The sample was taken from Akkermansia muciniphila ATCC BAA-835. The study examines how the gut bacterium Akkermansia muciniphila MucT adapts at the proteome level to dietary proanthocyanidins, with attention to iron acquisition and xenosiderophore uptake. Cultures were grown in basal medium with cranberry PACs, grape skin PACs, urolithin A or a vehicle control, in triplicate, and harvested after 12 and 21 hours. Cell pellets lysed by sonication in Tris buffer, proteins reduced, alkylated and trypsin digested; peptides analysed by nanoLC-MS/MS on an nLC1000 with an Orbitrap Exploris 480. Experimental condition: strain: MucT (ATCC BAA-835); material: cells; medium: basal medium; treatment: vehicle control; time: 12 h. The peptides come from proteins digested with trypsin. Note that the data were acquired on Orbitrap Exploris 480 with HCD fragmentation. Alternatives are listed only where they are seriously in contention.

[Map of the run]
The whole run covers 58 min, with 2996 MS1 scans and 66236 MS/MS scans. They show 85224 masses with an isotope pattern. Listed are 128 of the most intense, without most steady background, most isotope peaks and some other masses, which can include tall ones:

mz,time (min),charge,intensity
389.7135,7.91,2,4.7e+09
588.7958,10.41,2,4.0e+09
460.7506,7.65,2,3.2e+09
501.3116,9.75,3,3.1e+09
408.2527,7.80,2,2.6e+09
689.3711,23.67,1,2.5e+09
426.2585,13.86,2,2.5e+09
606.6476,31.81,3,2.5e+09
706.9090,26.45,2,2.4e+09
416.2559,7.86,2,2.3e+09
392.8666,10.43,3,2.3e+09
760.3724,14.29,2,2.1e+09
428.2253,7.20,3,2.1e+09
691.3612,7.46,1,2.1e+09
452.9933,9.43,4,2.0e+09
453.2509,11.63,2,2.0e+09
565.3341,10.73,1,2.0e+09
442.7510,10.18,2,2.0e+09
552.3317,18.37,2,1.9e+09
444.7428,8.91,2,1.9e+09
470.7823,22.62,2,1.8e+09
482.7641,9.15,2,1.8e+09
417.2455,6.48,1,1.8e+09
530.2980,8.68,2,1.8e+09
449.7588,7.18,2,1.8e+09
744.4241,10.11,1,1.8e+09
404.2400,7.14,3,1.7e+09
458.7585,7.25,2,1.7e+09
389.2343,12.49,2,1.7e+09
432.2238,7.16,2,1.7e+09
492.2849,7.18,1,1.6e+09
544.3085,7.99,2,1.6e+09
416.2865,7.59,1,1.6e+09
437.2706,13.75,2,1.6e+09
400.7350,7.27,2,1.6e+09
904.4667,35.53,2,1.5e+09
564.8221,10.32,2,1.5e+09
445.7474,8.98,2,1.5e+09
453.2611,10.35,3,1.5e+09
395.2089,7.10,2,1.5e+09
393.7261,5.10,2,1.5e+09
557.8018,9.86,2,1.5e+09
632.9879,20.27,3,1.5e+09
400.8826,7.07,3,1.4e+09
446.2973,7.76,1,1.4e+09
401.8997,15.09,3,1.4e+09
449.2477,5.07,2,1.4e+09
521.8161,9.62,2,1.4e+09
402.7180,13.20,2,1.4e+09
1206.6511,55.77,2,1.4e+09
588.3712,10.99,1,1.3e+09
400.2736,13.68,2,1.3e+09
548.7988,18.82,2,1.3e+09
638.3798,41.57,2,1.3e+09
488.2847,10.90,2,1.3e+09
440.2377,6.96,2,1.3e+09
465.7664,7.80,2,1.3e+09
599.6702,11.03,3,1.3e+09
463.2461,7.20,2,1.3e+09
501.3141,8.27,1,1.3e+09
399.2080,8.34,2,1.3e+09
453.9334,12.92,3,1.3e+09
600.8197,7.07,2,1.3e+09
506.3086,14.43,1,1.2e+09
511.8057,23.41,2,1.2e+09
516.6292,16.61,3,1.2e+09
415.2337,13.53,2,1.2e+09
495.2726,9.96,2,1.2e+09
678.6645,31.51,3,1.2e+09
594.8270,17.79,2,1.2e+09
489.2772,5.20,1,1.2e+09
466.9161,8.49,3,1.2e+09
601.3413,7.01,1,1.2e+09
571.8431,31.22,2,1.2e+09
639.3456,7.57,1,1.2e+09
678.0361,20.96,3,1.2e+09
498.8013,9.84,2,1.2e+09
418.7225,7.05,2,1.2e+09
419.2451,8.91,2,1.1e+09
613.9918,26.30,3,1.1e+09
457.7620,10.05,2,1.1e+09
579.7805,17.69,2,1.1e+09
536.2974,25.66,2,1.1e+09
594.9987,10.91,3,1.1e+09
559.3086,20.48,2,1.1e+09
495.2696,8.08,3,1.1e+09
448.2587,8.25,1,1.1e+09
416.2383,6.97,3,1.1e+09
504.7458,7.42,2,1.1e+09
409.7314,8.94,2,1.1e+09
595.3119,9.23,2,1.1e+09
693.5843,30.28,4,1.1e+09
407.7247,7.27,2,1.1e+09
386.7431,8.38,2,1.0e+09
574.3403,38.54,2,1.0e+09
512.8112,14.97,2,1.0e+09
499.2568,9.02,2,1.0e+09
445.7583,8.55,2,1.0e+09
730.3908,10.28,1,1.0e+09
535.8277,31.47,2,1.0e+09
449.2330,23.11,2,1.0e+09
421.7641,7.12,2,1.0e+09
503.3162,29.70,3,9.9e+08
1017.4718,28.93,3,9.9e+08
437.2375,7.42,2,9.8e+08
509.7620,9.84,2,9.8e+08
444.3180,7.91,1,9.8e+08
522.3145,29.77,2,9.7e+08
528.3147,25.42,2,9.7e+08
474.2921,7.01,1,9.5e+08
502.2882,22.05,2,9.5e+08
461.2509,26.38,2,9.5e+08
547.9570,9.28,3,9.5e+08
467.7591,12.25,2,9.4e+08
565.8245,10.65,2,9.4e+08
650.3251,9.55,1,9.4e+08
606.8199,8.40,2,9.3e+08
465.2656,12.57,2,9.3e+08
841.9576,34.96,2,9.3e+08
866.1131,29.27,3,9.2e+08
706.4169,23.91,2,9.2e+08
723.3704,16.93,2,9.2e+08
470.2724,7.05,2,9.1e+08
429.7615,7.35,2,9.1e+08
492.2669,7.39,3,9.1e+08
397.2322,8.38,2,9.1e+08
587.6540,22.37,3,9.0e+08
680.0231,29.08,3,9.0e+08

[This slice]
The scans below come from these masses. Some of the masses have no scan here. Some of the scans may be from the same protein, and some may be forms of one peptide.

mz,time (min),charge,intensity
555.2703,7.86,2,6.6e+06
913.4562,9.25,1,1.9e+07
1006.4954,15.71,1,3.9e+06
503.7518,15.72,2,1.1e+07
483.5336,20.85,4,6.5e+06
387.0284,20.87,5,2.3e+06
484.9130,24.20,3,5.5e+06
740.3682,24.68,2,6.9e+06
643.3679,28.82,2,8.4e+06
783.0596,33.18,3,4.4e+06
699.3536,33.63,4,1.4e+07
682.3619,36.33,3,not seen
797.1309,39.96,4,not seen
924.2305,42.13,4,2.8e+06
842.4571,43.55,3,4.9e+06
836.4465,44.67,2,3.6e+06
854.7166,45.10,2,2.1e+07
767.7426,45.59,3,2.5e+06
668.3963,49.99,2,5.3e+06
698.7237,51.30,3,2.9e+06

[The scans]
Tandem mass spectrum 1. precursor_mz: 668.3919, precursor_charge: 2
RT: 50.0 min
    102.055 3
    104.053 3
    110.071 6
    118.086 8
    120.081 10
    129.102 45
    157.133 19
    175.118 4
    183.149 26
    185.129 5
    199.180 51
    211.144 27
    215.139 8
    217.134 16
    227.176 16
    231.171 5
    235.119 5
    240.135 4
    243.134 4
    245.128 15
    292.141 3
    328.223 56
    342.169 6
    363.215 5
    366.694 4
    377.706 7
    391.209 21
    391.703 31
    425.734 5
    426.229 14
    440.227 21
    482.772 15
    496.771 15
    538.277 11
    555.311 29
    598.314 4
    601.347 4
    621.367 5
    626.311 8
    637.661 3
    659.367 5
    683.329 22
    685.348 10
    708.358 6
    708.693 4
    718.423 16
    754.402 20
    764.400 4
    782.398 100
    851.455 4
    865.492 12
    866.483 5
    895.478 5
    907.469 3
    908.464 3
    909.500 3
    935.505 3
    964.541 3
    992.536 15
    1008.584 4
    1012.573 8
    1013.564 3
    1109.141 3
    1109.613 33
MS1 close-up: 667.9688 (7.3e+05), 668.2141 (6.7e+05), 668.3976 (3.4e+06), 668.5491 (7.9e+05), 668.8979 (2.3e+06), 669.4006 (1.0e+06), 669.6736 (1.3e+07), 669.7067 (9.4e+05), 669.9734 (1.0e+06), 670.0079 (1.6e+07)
Sequence: LLPFFPHGVPLV - almost certain, 99%
Identified fragments:
328.22	y3
199.18	a2
1109.61	y10
555.31	y10(2+)
683.33	int PFFPHG
391.21	int PHGV
718.42	y7
227.18	b2
865.49	y8
120.08	Imm-F
626.31	int PFFPH
1012.57	y9
118.09	y1
110.07	Imm-H
231.17	y2
621.37	y6
601.35	int PHGVPL
292.14	int PHG
909.50	b8

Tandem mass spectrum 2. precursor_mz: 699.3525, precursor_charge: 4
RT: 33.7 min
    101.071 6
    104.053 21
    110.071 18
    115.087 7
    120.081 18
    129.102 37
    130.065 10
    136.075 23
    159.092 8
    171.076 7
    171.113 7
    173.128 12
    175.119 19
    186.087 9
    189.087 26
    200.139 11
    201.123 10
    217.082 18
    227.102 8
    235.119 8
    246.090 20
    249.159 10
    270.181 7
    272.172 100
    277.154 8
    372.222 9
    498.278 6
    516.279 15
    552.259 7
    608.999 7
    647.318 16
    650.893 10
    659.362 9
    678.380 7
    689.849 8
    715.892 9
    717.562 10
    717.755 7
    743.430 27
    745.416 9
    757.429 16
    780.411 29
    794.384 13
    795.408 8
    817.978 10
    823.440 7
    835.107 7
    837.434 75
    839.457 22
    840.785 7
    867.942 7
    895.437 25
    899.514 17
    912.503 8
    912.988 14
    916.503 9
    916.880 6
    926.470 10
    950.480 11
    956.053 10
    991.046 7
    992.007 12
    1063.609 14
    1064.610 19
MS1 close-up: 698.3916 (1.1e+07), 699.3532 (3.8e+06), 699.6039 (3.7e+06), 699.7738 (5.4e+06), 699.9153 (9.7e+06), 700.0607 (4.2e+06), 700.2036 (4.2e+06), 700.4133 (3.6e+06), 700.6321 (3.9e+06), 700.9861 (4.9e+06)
Sequence: GFSRQETERLLLENPETFMGQSPK - highly likely, 90%
Identified fragments:
837.43	b14(2+)
129.10	y1-H2O
780.41	b13(2+)
895.44	y8
104.05	Imm-M
120.08	Imm-F
647.32	y6
516.28	y5
794.38	y7
992.01	b17-H2O(2+)
950.48	b16(2+)
715.89	b12(2+)
552.26	y10-H2O(2+)
101.07	Imm-Q

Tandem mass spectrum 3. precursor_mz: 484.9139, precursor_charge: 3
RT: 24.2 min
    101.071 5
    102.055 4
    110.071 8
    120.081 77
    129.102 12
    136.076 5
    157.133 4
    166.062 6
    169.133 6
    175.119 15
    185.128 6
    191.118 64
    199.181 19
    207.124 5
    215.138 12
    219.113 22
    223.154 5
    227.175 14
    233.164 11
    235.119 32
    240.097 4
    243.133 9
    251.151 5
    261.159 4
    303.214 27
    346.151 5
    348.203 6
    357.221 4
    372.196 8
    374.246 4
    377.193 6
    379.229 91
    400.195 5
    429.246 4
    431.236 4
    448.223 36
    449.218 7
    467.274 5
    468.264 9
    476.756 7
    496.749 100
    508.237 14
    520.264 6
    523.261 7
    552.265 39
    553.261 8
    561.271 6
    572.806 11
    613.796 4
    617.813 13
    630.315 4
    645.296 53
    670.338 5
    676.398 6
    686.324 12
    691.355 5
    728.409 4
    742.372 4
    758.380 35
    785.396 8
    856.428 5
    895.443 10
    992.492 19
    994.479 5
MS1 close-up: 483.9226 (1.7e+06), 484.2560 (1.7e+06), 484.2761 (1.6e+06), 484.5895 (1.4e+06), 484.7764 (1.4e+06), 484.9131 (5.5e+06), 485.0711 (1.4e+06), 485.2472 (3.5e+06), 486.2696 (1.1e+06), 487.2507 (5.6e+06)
Sequence: AFIEPHIHMVCR - almost certain, 99%
Identified fragments:
496.75	y8(2+)
120.08	Imm-F
191.12	a2
645.30	y5
552.27	y9-H2O(2+)
448.22	y7(2+)
758.38	y6
235.12	int PH
219.11	b2
992.49	y8
175.12	y1
508.24	y4
617.81	y10(2+)
215.14	int IE-CO
233.16	int FI-CO
895.44	y7
243.13	int IE
110.07	Imm-H
348.20	int PHI
561.27	y9(2+)
377.19	y3
223.15	int HI-CO
207.12	int PH-CO
251.15	int HI
261.16	int FI
102.06	Imm-E

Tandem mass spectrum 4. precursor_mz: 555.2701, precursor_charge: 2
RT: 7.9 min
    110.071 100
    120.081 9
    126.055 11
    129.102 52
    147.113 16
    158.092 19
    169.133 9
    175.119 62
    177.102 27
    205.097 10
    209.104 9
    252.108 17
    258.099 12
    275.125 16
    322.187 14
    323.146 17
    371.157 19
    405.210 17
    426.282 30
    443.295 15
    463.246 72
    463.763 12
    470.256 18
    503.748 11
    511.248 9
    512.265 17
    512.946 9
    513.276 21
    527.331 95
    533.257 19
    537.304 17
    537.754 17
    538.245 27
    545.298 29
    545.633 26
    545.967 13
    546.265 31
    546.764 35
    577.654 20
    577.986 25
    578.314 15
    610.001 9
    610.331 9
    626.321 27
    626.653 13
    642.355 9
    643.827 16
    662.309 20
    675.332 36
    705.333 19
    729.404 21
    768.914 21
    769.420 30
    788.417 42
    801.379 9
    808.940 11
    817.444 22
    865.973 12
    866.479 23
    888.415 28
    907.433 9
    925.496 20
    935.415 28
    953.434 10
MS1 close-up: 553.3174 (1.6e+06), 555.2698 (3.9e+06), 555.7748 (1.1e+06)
Sequence: GFSRQETER - highly likely, 95%
Identified fragments:
175.12	y1
546.76	precursor-H2O(2+) M+1
546.27	precursor-H2O(2+)
888.42	y7-NH3
935.42	b8
177.10	a2
662.31	y5
705.33	b6
158.09	y1-NH3
323.15	y5-NH3(2+)
405.21	y3
205.10	b2
907.43	a8
120.08	Imm-F
801.38	y6-NH3

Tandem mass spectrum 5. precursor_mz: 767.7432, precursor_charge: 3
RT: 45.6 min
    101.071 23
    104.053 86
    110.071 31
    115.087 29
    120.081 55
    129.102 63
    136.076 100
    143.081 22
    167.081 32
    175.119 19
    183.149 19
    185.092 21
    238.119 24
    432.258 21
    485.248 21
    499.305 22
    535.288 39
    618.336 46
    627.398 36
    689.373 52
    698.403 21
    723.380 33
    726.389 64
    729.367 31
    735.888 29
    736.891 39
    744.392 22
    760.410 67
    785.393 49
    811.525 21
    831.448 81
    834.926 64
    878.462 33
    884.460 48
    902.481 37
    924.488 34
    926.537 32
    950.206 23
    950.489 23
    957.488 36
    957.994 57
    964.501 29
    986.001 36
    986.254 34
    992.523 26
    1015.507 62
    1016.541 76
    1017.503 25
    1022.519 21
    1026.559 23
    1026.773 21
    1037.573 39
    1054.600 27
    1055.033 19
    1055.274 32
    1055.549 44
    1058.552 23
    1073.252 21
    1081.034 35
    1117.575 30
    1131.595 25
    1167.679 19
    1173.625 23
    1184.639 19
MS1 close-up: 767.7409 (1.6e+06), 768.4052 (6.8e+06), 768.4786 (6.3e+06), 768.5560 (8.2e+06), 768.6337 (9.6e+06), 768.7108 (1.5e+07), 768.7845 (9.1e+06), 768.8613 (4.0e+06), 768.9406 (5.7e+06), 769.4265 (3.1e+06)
Sequence: SSRPANIPTLFTNAAAAWASVR - almost certain, 99%
Identified fragments:
831.45	y8
760.41	y7
726.39	b7
120.08	Imm-F
689.37	y6
618.34	y5
1055.55	b21-NH3(2+)
1037.57	b10
902.48	y9
924.49	b9
1117.58	y11
735.89	b14(2+)
432.26	y4
175.12	y1
1184.64	b11

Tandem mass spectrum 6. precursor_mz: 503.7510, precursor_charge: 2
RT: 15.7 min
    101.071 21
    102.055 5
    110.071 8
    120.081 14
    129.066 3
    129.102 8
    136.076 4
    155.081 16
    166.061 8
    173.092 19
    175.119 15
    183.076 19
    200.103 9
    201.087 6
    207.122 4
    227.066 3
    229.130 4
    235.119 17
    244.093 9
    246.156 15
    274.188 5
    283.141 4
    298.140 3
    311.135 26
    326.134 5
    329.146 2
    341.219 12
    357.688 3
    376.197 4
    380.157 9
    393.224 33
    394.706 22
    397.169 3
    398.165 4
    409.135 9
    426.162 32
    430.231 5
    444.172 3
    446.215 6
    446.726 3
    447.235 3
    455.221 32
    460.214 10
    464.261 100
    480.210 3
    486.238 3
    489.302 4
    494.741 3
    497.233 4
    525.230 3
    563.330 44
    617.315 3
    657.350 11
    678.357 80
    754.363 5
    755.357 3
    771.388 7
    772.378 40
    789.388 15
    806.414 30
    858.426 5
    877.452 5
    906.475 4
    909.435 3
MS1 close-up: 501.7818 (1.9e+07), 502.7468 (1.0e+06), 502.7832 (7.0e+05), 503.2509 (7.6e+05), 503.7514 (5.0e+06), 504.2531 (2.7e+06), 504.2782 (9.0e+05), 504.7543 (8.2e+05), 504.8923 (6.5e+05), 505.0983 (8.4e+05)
Sequence: EAQDVAFAR - almost certain, 99%
Identified fragments:
464.26	y4
678.36	y6
563.33	y5
393.22	y3
426.16	b4-H2O
806.41	y7
311.14	b3-H2O
394.71	y7-H2O(2+)
101.07	Imm-Q
173.09	a2
183.08	b2-H2O
789.39	y7-NH3
175.12	y1
246.16	y2
120.08	Imm-F
200.10	int AQ
244.09	int QD
201.09	b2
102.06	a1
877.45	y8
229.13	y2-NH3
376.20	y3-NH3
494.74	precursor-H2O(2+)
447.24	y4-NH3
444.17	b4
525.23	b5-H2O
329.15	b3

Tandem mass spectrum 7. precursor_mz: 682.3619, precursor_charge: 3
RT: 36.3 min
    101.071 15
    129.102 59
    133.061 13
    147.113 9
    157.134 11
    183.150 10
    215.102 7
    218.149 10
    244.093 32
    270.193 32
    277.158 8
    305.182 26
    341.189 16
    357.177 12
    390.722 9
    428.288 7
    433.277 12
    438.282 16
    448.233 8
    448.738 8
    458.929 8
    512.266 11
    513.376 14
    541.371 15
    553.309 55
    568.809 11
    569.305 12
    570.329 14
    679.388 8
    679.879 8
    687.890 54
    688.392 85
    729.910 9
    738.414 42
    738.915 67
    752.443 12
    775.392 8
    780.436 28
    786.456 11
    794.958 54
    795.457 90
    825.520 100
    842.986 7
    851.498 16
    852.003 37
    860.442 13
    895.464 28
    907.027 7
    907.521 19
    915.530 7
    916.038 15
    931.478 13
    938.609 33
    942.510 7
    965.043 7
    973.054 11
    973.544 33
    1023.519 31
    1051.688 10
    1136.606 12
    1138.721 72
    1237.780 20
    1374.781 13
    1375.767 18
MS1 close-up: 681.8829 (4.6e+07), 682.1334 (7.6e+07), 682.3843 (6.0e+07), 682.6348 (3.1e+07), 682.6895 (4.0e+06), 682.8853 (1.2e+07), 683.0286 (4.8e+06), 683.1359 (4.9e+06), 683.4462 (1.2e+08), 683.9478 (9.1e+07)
Sequence: not identified
Part of the spectrum fits: RIPADQVDQLLTPIFDREAIKSAK, 4+, precursor 681.88. Ions: y1 147.11, y2 218.15, b2 270.19, y3 305.18, y4 433.28, b4 438.28, b5 553.31, b7 780.44, b8 895.46, b9 1023.52, b10 1136.61, y12 1374.78

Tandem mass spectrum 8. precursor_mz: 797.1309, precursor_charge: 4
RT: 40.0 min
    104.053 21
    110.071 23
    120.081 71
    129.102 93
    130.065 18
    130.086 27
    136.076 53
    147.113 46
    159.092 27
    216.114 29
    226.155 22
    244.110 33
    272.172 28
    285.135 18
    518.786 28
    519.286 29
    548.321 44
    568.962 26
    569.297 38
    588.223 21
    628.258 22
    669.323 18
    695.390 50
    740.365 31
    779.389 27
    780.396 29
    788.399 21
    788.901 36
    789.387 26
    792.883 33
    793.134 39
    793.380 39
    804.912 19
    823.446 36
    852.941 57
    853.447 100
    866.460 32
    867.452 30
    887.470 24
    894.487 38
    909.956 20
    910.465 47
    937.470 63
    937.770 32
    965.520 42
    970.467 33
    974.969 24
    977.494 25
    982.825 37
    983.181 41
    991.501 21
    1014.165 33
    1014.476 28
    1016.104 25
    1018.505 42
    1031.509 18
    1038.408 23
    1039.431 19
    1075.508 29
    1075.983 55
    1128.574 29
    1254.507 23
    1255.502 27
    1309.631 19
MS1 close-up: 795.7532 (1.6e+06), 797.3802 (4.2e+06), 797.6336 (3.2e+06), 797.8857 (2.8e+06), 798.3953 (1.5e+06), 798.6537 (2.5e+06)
Sequence: FGMDHYTWLCINPKEAQDVAFARDVMK - highly likely, 90%
Identified fragments:
853.45	y15(2+) M+1
129.10	y1-H2O
120.08	Imm-F
852.94	y15(2+)
136.08	Imm-Y
147.11	y1
569.30	y15(3+) M+1
866.46	y7
740.37	y13(2+)
519.29	y9(2+) M+1
518.79	y9(2+)
130.09	y1-NH3
1255.50	b10 M+1
159.09	Imm-W
568.96	y15(3+)
110.07	Imm-H
1254.51	b10
1038.41	b8
104.05	Imm-M
588.22	b5
909.96	y16(2+)
669.32	int PKEAQD

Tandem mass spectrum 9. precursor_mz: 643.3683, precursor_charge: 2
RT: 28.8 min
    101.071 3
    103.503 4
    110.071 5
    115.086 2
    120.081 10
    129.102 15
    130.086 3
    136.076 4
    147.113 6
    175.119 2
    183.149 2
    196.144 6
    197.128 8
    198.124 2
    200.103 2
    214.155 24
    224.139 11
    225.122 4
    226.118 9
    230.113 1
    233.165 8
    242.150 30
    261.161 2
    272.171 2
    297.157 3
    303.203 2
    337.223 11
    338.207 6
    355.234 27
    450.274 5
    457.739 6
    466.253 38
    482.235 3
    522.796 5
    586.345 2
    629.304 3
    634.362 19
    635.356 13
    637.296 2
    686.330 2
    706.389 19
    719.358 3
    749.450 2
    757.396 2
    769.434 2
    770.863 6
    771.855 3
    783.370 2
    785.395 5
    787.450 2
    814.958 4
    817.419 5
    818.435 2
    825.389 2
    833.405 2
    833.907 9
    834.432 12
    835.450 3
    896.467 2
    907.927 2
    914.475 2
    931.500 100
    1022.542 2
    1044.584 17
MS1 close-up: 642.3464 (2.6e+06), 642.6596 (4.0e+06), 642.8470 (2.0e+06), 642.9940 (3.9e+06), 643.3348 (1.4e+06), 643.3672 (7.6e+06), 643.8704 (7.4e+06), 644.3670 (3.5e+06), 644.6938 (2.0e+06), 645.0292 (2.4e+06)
Sequence: QLLPQAGQFGVK - almost certain, 99%
Identified fragments:
931.50	y9
466.25	y9(2+)
242.15	b2
355.23	b3
214.16	a2
706.39	y7
634.36	precursor-H2O(2+)
1044.58	y10
129.10	y1-H2O
635.36	y6
224.14	b2-H2O
337.22	b3-H2O
120.08	Imm-F
226.12	int PQ
457.74	y9-NH3(2+)
338.21	b3-NH3
147.11	y1
450.27	y4
817.42	y8-NH3
522.80	y10(2+)
225.12	b2-NH3
482.24	int PQAGQ
297.16	int PQA
130.09	y1-NH3
629.30	int PQAGQF
101.07	a1
303.20	y3
1022.54	b10-H2O
914.48	y9-NH3
198.12	int PQ-CO
200.10	int QA

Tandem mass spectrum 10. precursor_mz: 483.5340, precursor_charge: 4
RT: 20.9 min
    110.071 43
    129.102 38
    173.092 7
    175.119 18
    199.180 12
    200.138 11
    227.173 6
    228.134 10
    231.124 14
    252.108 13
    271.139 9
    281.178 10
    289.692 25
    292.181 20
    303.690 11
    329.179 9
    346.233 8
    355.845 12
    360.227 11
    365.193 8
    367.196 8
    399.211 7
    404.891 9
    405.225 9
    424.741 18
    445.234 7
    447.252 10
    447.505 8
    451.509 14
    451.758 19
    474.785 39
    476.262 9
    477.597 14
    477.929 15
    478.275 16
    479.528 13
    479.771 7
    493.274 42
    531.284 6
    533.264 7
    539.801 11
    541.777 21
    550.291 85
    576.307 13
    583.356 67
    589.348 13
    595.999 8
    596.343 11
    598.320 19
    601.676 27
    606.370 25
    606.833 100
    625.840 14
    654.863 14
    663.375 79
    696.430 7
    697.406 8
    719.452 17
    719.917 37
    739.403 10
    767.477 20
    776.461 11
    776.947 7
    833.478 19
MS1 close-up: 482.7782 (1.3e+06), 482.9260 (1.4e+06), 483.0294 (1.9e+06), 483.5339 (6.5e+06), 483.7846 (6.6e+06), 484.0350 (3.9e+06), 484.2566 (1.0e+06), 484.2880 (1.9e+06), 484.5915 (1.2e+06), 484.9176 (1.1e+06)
Sequence: KHNLLILNHEQFLRR - almost certain, 99%
Identified fragments:
606.83	y9(2+)
550.29	y8(2+)
663.38	y10(2+)
110.07	Imm-H
493.27	y7(2+)
719.92	y11(2+)
601.68	y14(3+)
606.37	b5
541.78	y8-NH3(2+)
451.76	y14(4+) M+1
833.48	y13(2+)
598.32	y9-NH3(2+)
175.12	y1
424.74	y6(2+)
719.45	b6
478.28	int HNLL
654.86	y10-NH3(2+)
451.51	y14(4+)
589.35	b5-NH3
252.11	int HN
199.18	int LL-CO
200.14	int NL-CO
776.46	y12(2+)
303.69	b5(2+)
360.23	b6(2+)
228.13	int NL
476.26	b4-NH3
329.18	y7(3+)
405.23	y9(3+) M+1
404.89	y9(3+)
365.19	int HNL
367.20	y8(3+)
227.17	int LL

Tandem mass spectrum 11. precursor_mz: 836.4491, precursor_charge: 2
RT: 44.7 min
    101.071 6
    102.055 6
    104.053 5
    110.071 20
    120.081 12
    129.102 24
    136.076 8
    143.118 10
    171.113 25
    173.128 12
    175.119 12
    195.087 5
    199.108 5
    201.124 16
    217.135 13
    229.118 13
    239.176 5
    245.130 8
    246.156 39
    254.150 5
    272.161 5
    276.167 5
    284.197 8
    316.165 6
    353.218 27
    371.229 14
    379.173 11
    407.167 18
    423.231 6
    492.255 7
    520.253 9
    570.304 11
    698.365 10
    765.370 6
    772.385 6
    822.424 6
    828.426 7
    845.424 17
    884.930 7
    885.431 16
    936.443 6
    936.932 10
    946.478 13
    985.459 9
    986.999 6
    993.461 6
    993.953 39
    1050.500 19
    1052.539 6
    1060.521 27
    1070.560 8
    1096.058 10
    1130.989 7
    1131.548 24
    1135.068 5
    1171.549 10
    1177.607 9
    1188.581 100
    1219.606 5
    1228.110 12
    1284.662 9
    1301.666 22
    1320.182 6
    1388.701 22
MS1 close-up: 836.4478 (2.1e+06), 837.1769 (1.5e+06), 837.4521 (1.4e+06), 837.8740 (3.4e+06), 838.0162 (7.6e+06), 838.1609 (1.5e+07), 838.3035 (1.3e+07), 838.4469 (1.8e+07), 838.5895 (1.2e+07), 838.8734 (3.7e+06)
Sequence: VALSIGANTFQFFTR - almost certain, 99%
Identified fragments:
1188.58	y10
353.22	b4-H2O
1060.52	y8
171.11	b2
1131.55	y9
1301.67	y11
1388.70	y12
845.42	y6
201.12	int LS
371.23	b4
946.48	y7
120.08	Imm-F
175.12	y1
173.13	int LS-CO
570.30	y4
698.37	y5
1171.55	y10-NH3
143.12	a2
284.20	b3
423.23	y3
101.07	Imm-Q
254.15	int ALS-H2O
272.16	int ALS
276.17	y2

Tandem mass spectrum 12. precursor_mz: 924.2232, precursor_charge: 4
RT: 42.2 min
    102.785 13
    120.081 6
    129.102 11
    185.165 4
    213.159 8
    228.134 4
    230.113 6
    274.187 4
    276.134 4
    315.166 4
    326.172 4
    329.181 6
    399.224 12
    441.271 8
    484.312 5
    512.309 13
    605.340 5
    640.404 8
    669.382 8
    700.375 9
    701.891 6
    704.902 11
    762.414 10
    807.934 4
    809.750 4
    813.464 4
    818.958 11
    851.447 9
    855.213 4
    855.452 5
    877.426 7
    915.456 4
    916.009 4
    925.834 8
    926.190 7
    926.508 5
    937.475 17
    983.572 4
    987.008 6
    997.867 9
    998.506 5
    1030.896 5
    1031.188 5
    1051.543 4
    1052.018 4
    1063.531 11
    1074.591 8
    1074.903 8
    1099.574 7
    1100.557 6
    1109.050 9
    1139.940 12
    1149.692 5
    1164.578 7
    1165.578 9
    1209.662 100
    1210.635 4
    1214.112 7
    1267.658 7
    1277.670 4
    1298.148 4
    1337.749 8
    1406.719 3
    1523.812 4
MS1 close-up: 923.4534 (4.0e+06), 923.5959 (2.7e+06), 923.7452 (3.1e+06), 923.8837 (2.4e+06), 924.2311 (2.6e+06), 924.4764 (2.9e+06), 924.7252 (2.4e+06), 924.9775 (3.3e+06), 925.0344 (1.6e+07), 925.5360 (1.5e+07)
Sequence: VQVAGVHNFFPAPIDEVGDSPDSRPFTADLLQVR - highly likely, 90%
Identified fragments:
937.48	y17(2+)
399.22	y7-NH3(2+)
851.45	y15(2+)
1109.05	y20(2+)
1165.58	y21(2+)
1214.11	y22(2+)
1099.57	b10
1267.66	b12
120.08	Imm-F
701.89	y12(2+)
987.01	y18(2+)
1298.15	y24(2+)
228.13	b2
326.17	int PID
809.75	y22(3+)
274.19	y2
1051.54	y19(2+)
807.93	y14(2+)
Apparently also in the isolation window: VLIDAKPEGLLPEWLR, 2+, precursor 925.03. Ions: b2 213.16, b4 441.27, b5 512.31, b6 640.40, y5 700.38, y6 813.46, y8 983.57, b11 1149.69, y10 1209.66

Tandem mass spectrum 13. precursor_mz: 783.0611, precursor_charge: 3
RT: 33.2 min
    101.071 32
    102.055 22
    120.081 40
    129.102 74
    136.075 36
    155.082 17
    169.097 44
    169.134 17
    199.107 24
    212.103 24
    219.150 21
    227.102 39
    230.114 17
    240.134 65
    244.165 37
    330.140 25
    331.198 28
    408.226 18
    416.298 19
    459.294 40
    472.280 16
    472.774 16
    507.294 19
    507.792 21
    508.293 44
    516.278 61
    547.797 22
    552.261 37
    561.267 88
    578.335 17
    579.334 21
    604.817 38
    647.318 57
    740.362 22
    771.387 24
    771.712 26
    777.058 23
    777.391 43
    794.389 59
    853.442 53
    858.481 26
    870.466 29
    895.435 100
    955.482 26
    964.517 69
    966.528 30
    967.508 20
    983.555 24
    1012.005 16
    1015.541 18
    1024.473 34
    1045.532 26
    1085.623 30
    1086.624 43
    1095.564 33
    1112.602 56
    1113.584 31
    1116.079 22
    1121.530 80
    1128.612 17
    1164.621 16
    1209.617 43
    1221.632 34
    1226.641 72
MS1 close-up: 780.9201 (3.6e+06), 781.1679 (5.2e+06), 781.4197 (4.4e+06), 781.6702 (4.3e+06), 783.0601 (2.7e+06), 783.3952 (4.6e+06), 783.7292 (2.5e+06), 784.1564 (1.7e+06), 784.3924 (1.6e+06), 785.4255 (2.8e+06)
Relative to scan 2, the neutral mass is about 447.22 Da lighter. Shared peaks include scan 2's y5, y6, y7 and y8.
Sequence: QETERLLLENPETFMGQSPK - almost certain, 99%
Identified fragments:
895.44	y8
561.27	y10(2+)
1121.53	y10
129.10	y1-H2O
1226.64	b10
516.28	y5
794.39	y7
647.32	y6
1112.60	b9
853.44	b7-NH3
777.39	b13(2+)
1209.62	b10-NH3
120.08	Imm-F
227.10	int PE
604.82	b10-H2O(2+)
552.26	y10-H2O(2+)
244.17	y2
1024.47	y9
1095.56	b9-NH3
101.07	a1
966.53	b8-NH3
870.47	b7
331.20	y3
1045.53	y18(2+)
983.56	b8
212.10	int NP
199.11	int PE-CO
777.06	precursor-H2O(3+)
547.80	b9-H2O(2+)
102.06	Imm-E
740.36	b6-NH3
230.11	a2

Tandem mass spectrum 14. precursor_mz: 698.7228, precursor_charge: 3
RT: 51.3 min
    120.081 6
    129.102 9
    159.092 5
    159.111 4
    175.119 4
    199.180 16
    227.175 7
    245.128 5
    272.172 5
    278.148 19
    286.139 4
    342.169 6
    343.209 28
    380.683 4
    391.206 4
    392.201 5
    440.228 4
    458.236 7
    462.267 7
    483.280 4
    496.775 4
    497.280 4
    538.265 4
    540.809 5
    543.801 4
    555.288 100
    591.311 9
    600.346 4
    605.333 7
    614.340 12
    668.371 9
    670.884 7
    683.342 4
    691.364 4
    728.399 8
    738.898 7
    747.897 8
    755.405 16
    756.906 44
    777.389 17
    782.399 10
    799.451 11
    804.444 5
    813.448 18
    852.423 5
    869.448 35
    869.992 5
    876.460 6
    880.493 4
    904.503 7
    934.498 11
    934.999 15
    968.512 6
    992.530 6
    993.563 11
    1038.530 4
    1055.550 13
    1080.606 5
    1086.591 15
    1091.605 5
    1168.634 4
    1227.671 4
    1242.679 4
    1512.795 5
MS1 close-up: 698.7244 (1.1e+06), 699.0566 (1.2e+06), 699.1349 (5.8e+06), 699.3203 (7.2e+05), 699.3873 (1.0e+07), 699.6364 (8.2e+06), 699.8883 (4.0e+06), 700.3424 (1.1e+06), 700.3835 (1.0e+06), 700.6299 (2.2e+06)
Against scan 1, this peptide measures about 758.38 Da heavier. The peaks in common include scan 1's b2. Moved by the same mass, divided by the ion's charge: scan 1's y1 to 876.46 (y7 here), y3 to 1086.59 (y9 here), y10(2+) to 934.50 (y16(2+) here).
Sequence: LLPFFPHGVPLVWELSSR - almost certain, 99%
Identified fragments:
777.39	y6
199.18	a2
1086.59	y9
935.00	y16(2+) M+1
934.50	y16(2+)
591.31	y5
462.27	y4
227.18	b2
738.90	y13(2+)
120.08	Imm-F
876.46	y7
245.13	y2-NH3
159.09	Imm-W
543.80	y9(2+)
1168.63	y10-NH3
175.12	y1
391.21	int PHGV
1242.68	y11
380.68	y6-NH3(2+)
Apparently also in the isolation window: SKIELHTAISFLDGILSVNSIPDAPR, 4+, precursor 699.14. Ions: y2 272.17, y3 343.21, y4 458.24, y5 555.29, y6 668.37, y7 755.41, y8 869.45, b8 880.49, y9 968.51, y10 1055.55, b10 1080.61, b11 1227.67, b14 1512.80

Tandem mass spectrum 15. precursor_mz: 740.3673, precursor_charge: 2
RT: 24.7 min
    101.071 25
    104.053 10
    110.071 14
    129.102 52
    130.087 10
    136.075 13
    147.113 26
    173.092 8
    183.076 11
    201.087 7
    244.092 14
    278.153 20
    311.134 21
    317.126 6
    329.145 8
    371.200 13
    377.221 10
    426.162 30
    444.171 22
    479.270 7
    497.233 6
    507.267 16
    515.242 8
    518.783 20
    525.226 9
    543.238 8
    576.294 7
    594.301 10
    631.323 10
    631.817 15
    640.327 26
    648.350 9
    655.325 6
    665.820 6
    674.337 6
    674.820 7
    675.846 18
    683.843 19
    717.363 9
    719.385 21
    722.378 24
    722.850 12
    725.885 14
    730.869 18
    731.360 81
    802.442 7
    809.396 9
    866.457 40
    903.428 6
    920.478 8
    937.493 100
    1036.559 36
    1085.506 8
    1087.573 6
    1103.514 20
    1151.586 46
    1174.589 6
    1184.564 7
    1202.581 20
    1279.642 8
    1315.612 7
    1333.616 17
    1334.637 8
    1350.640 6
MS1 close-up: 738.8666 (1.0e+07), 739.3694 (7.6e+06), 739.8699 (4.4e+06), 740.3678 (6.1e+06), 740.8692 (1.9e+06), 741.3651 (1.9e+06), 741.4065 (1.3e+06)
Relative to scan 6, the neutral mass is about 473.23 Da heavier. The peaks in common include that scan's b2, b3 and b4. Shifted by that mass: that scan's y1 to 648.35 (y5 here), y2 to 719.39 (y6 here), y3 to 866.46 (y7 here), y4 to 937.49 (y8 here), y5 to 1036.56 (y9 here).
Sequence: EAQDVAFARDVMK - almost certain, 99%
Identified fragments:
937.49	y8
731.36	precursor-H2O(2+)
129.10	y1-H2O
1151.59	y10
866.46	y7
1036.56	y9
426.16	b4-H2O
640.33	y11(2+)
147.11	y1
101.07	Imm-Q
444.17	b4
311.13	b3-H2O
719.39	y6
1202.58	b11
518.78	y9(2+)
1103.51	b10
278.15	y2
675.85	y12(2+)
1333.62	b12
631.82	y11-NH3(2+)
244.09	int QD
183.08	b2-H2O
631.32	y5-NH3
130.09	y1-NH3
104.05	Imm-M
377.22	y3
525.23	b5-H2O
648.35	y5
543.24	b5
1085.51	b10-H2O
173.09	a2
1279.64	y11
329.15	b3
515.24	a5
1315.61	b12-H2O
201.09	b2
576.29	y10(2+)
1184.56	b11-H2O
1174.59	a11

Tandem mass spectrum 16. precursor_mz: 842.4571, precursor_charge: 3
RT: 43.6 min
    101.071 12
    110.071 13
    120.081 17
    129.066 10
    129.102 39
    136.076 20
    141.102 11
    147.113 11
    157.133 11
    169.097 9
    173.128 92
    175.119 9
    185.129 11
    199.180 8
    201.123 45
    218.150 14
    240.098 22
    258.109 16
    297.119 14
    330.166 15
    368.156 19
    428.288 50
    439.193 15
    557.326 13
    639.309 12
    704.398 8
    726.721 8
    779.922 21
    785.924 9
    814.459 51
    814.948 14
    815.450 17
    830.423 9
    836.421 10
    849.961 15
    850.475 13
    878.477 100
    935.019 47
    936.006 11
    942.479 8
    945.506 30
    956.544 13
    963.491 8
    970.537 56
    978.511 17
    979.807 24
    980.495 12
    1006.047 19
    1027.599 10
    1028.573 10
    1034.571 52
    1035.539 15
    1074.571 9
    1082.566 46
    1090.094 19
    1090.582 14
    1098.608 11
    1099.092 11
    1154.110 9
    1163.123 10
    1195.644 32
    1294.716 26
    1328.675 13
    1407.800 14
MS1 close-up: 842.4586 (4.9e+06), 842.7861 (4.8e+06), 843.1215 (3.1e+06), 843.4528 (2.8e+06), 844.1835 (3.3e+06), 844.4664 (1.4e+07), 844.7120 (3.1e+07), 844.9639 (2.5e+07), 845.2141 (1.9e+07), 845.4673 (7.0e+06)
Sequence: SIEQGAALGAGYIVLHMGTVEPLAK - almost certain, 99%
Identified fragments:
878.48	y17(2+)
173.13	a2
970.54	y19(2+)
1034.57	y21(2+)
814.46	y8
428.29	y4
935.02	y18(2+)
1082.57	y10
201.12	b2
129.10	y1-H2O
1195.64	y11
945.51	y9
1294.72	y12
240.10	int EQ-H2O
136.08	Imm-Y
1090.09	y22-NH3(2+)
1006.05	y20(2+)
258.11	int EQ
849.96	y16(2+)
330.17	b3
218.15	y2
1407.80	y13
557.33	y5
110.07	Imm-H
101.07	Imm-Q
639.31	b7-H2O
185.13	int AL
147.11	y1
157.13	int AL-CO
1098.61	y22(2+)
129.07	int GA
1163.12	y23(2+)
785.92	y14(2+)
1154.11	y23-H2O(2+)
704.40	y13(2+)

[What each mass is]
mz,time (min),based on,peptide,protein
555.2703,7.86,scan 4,GFSRQETER,TatD-related deoxyribonuclease (B2UQT2)
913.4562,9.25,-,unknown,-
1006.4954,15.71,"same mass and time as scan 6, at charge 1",EAQDVAFAR,TatD-related deoxyribonuclease (B2UQT2)
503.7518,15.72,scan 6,EAQDVAFAR,TatD-related deoxyribonuclease (B2UQT2)
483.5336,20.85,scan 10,KHNLLILNHEQFLRR,Xylose isomerase domain protein TIM barrel (B2UME8)
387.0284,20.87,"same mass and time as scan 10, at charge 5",KHNLLILNHEQFLRR,Xylose isomerase domain protein TIM barrel (B2UME8)
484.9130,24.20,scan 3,AFIEPHIHMVCR,TatD-related deoxyribonuclease (B2UQT2)
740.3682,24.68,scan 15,EAQDVAFARDVMK,TatD-related deoxyribonuclease (B2UQT2)
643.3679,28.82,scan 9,QLLPQAGQFGVK,Xylose isomerase domain protein TIM barrel (B2UME8)
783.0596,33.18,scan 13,QETERLLLENPETFMGQSPK,TatD-related deoxyribonuclease (B2UQT2)
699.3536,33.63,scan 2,GFSRQETERLLLENPETFMGQSPK,TatD-related deoxyribonuclease (B2UQT2)
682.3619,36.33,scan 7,unknown,-
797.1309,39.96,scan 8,FGMDHYTWLCINPKEAQDVAFARDVMK,TatD-related deoxyribonuclease (B2UQT2)
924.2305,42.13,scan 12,VQVAGVHNFFPAPIDEVGDSPDSRPFTADLLQVR,Xylose isomerase domain protein TIM barrel (B2UME8)
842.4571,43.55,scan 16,SIEQGAALGAGYIVLHMGTVEPLAK,Xylose isomerase domain protein TIM barrel (B2UME8)
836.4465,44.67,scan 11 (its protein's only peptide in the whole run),VALSIGANTFQFFTR,nfo (rests on one peptide)
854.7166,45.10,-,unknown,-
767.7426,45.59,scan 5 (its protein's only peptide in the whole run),SSRPANIPTLFTNAAAAWASVR,UbiA prenyltransferase (B2UMS4) (rests on one peptide)
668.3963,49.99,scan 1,LLPFFPHGVPLV,Xylose isomerase domain protein TIM barrel (B2UME8)
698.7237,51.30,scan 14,LLPFFPHGVPLVWELSSR,Xylose isomerase domain protein TIM barrel (B2UME8)

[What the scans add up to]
- Scans 1, 9, 10, 12, 14 and 16: 6 peptides of Xylose isomerase domain protein TIM barrel (Amuc_0254, B2UME8). These scans cover residues 54-87, 97-121, 170-181, 224-238 and 272-289 of its 311 residues.
- Scans 2, 3, 4, 6, 8, 13 and 15: 7 peptides of TatD-related deoxyribonuclease (Amuc_0988, B2UQT2). These scans cover residues 3-14, 65-91 and 241-264 of its 271 residues.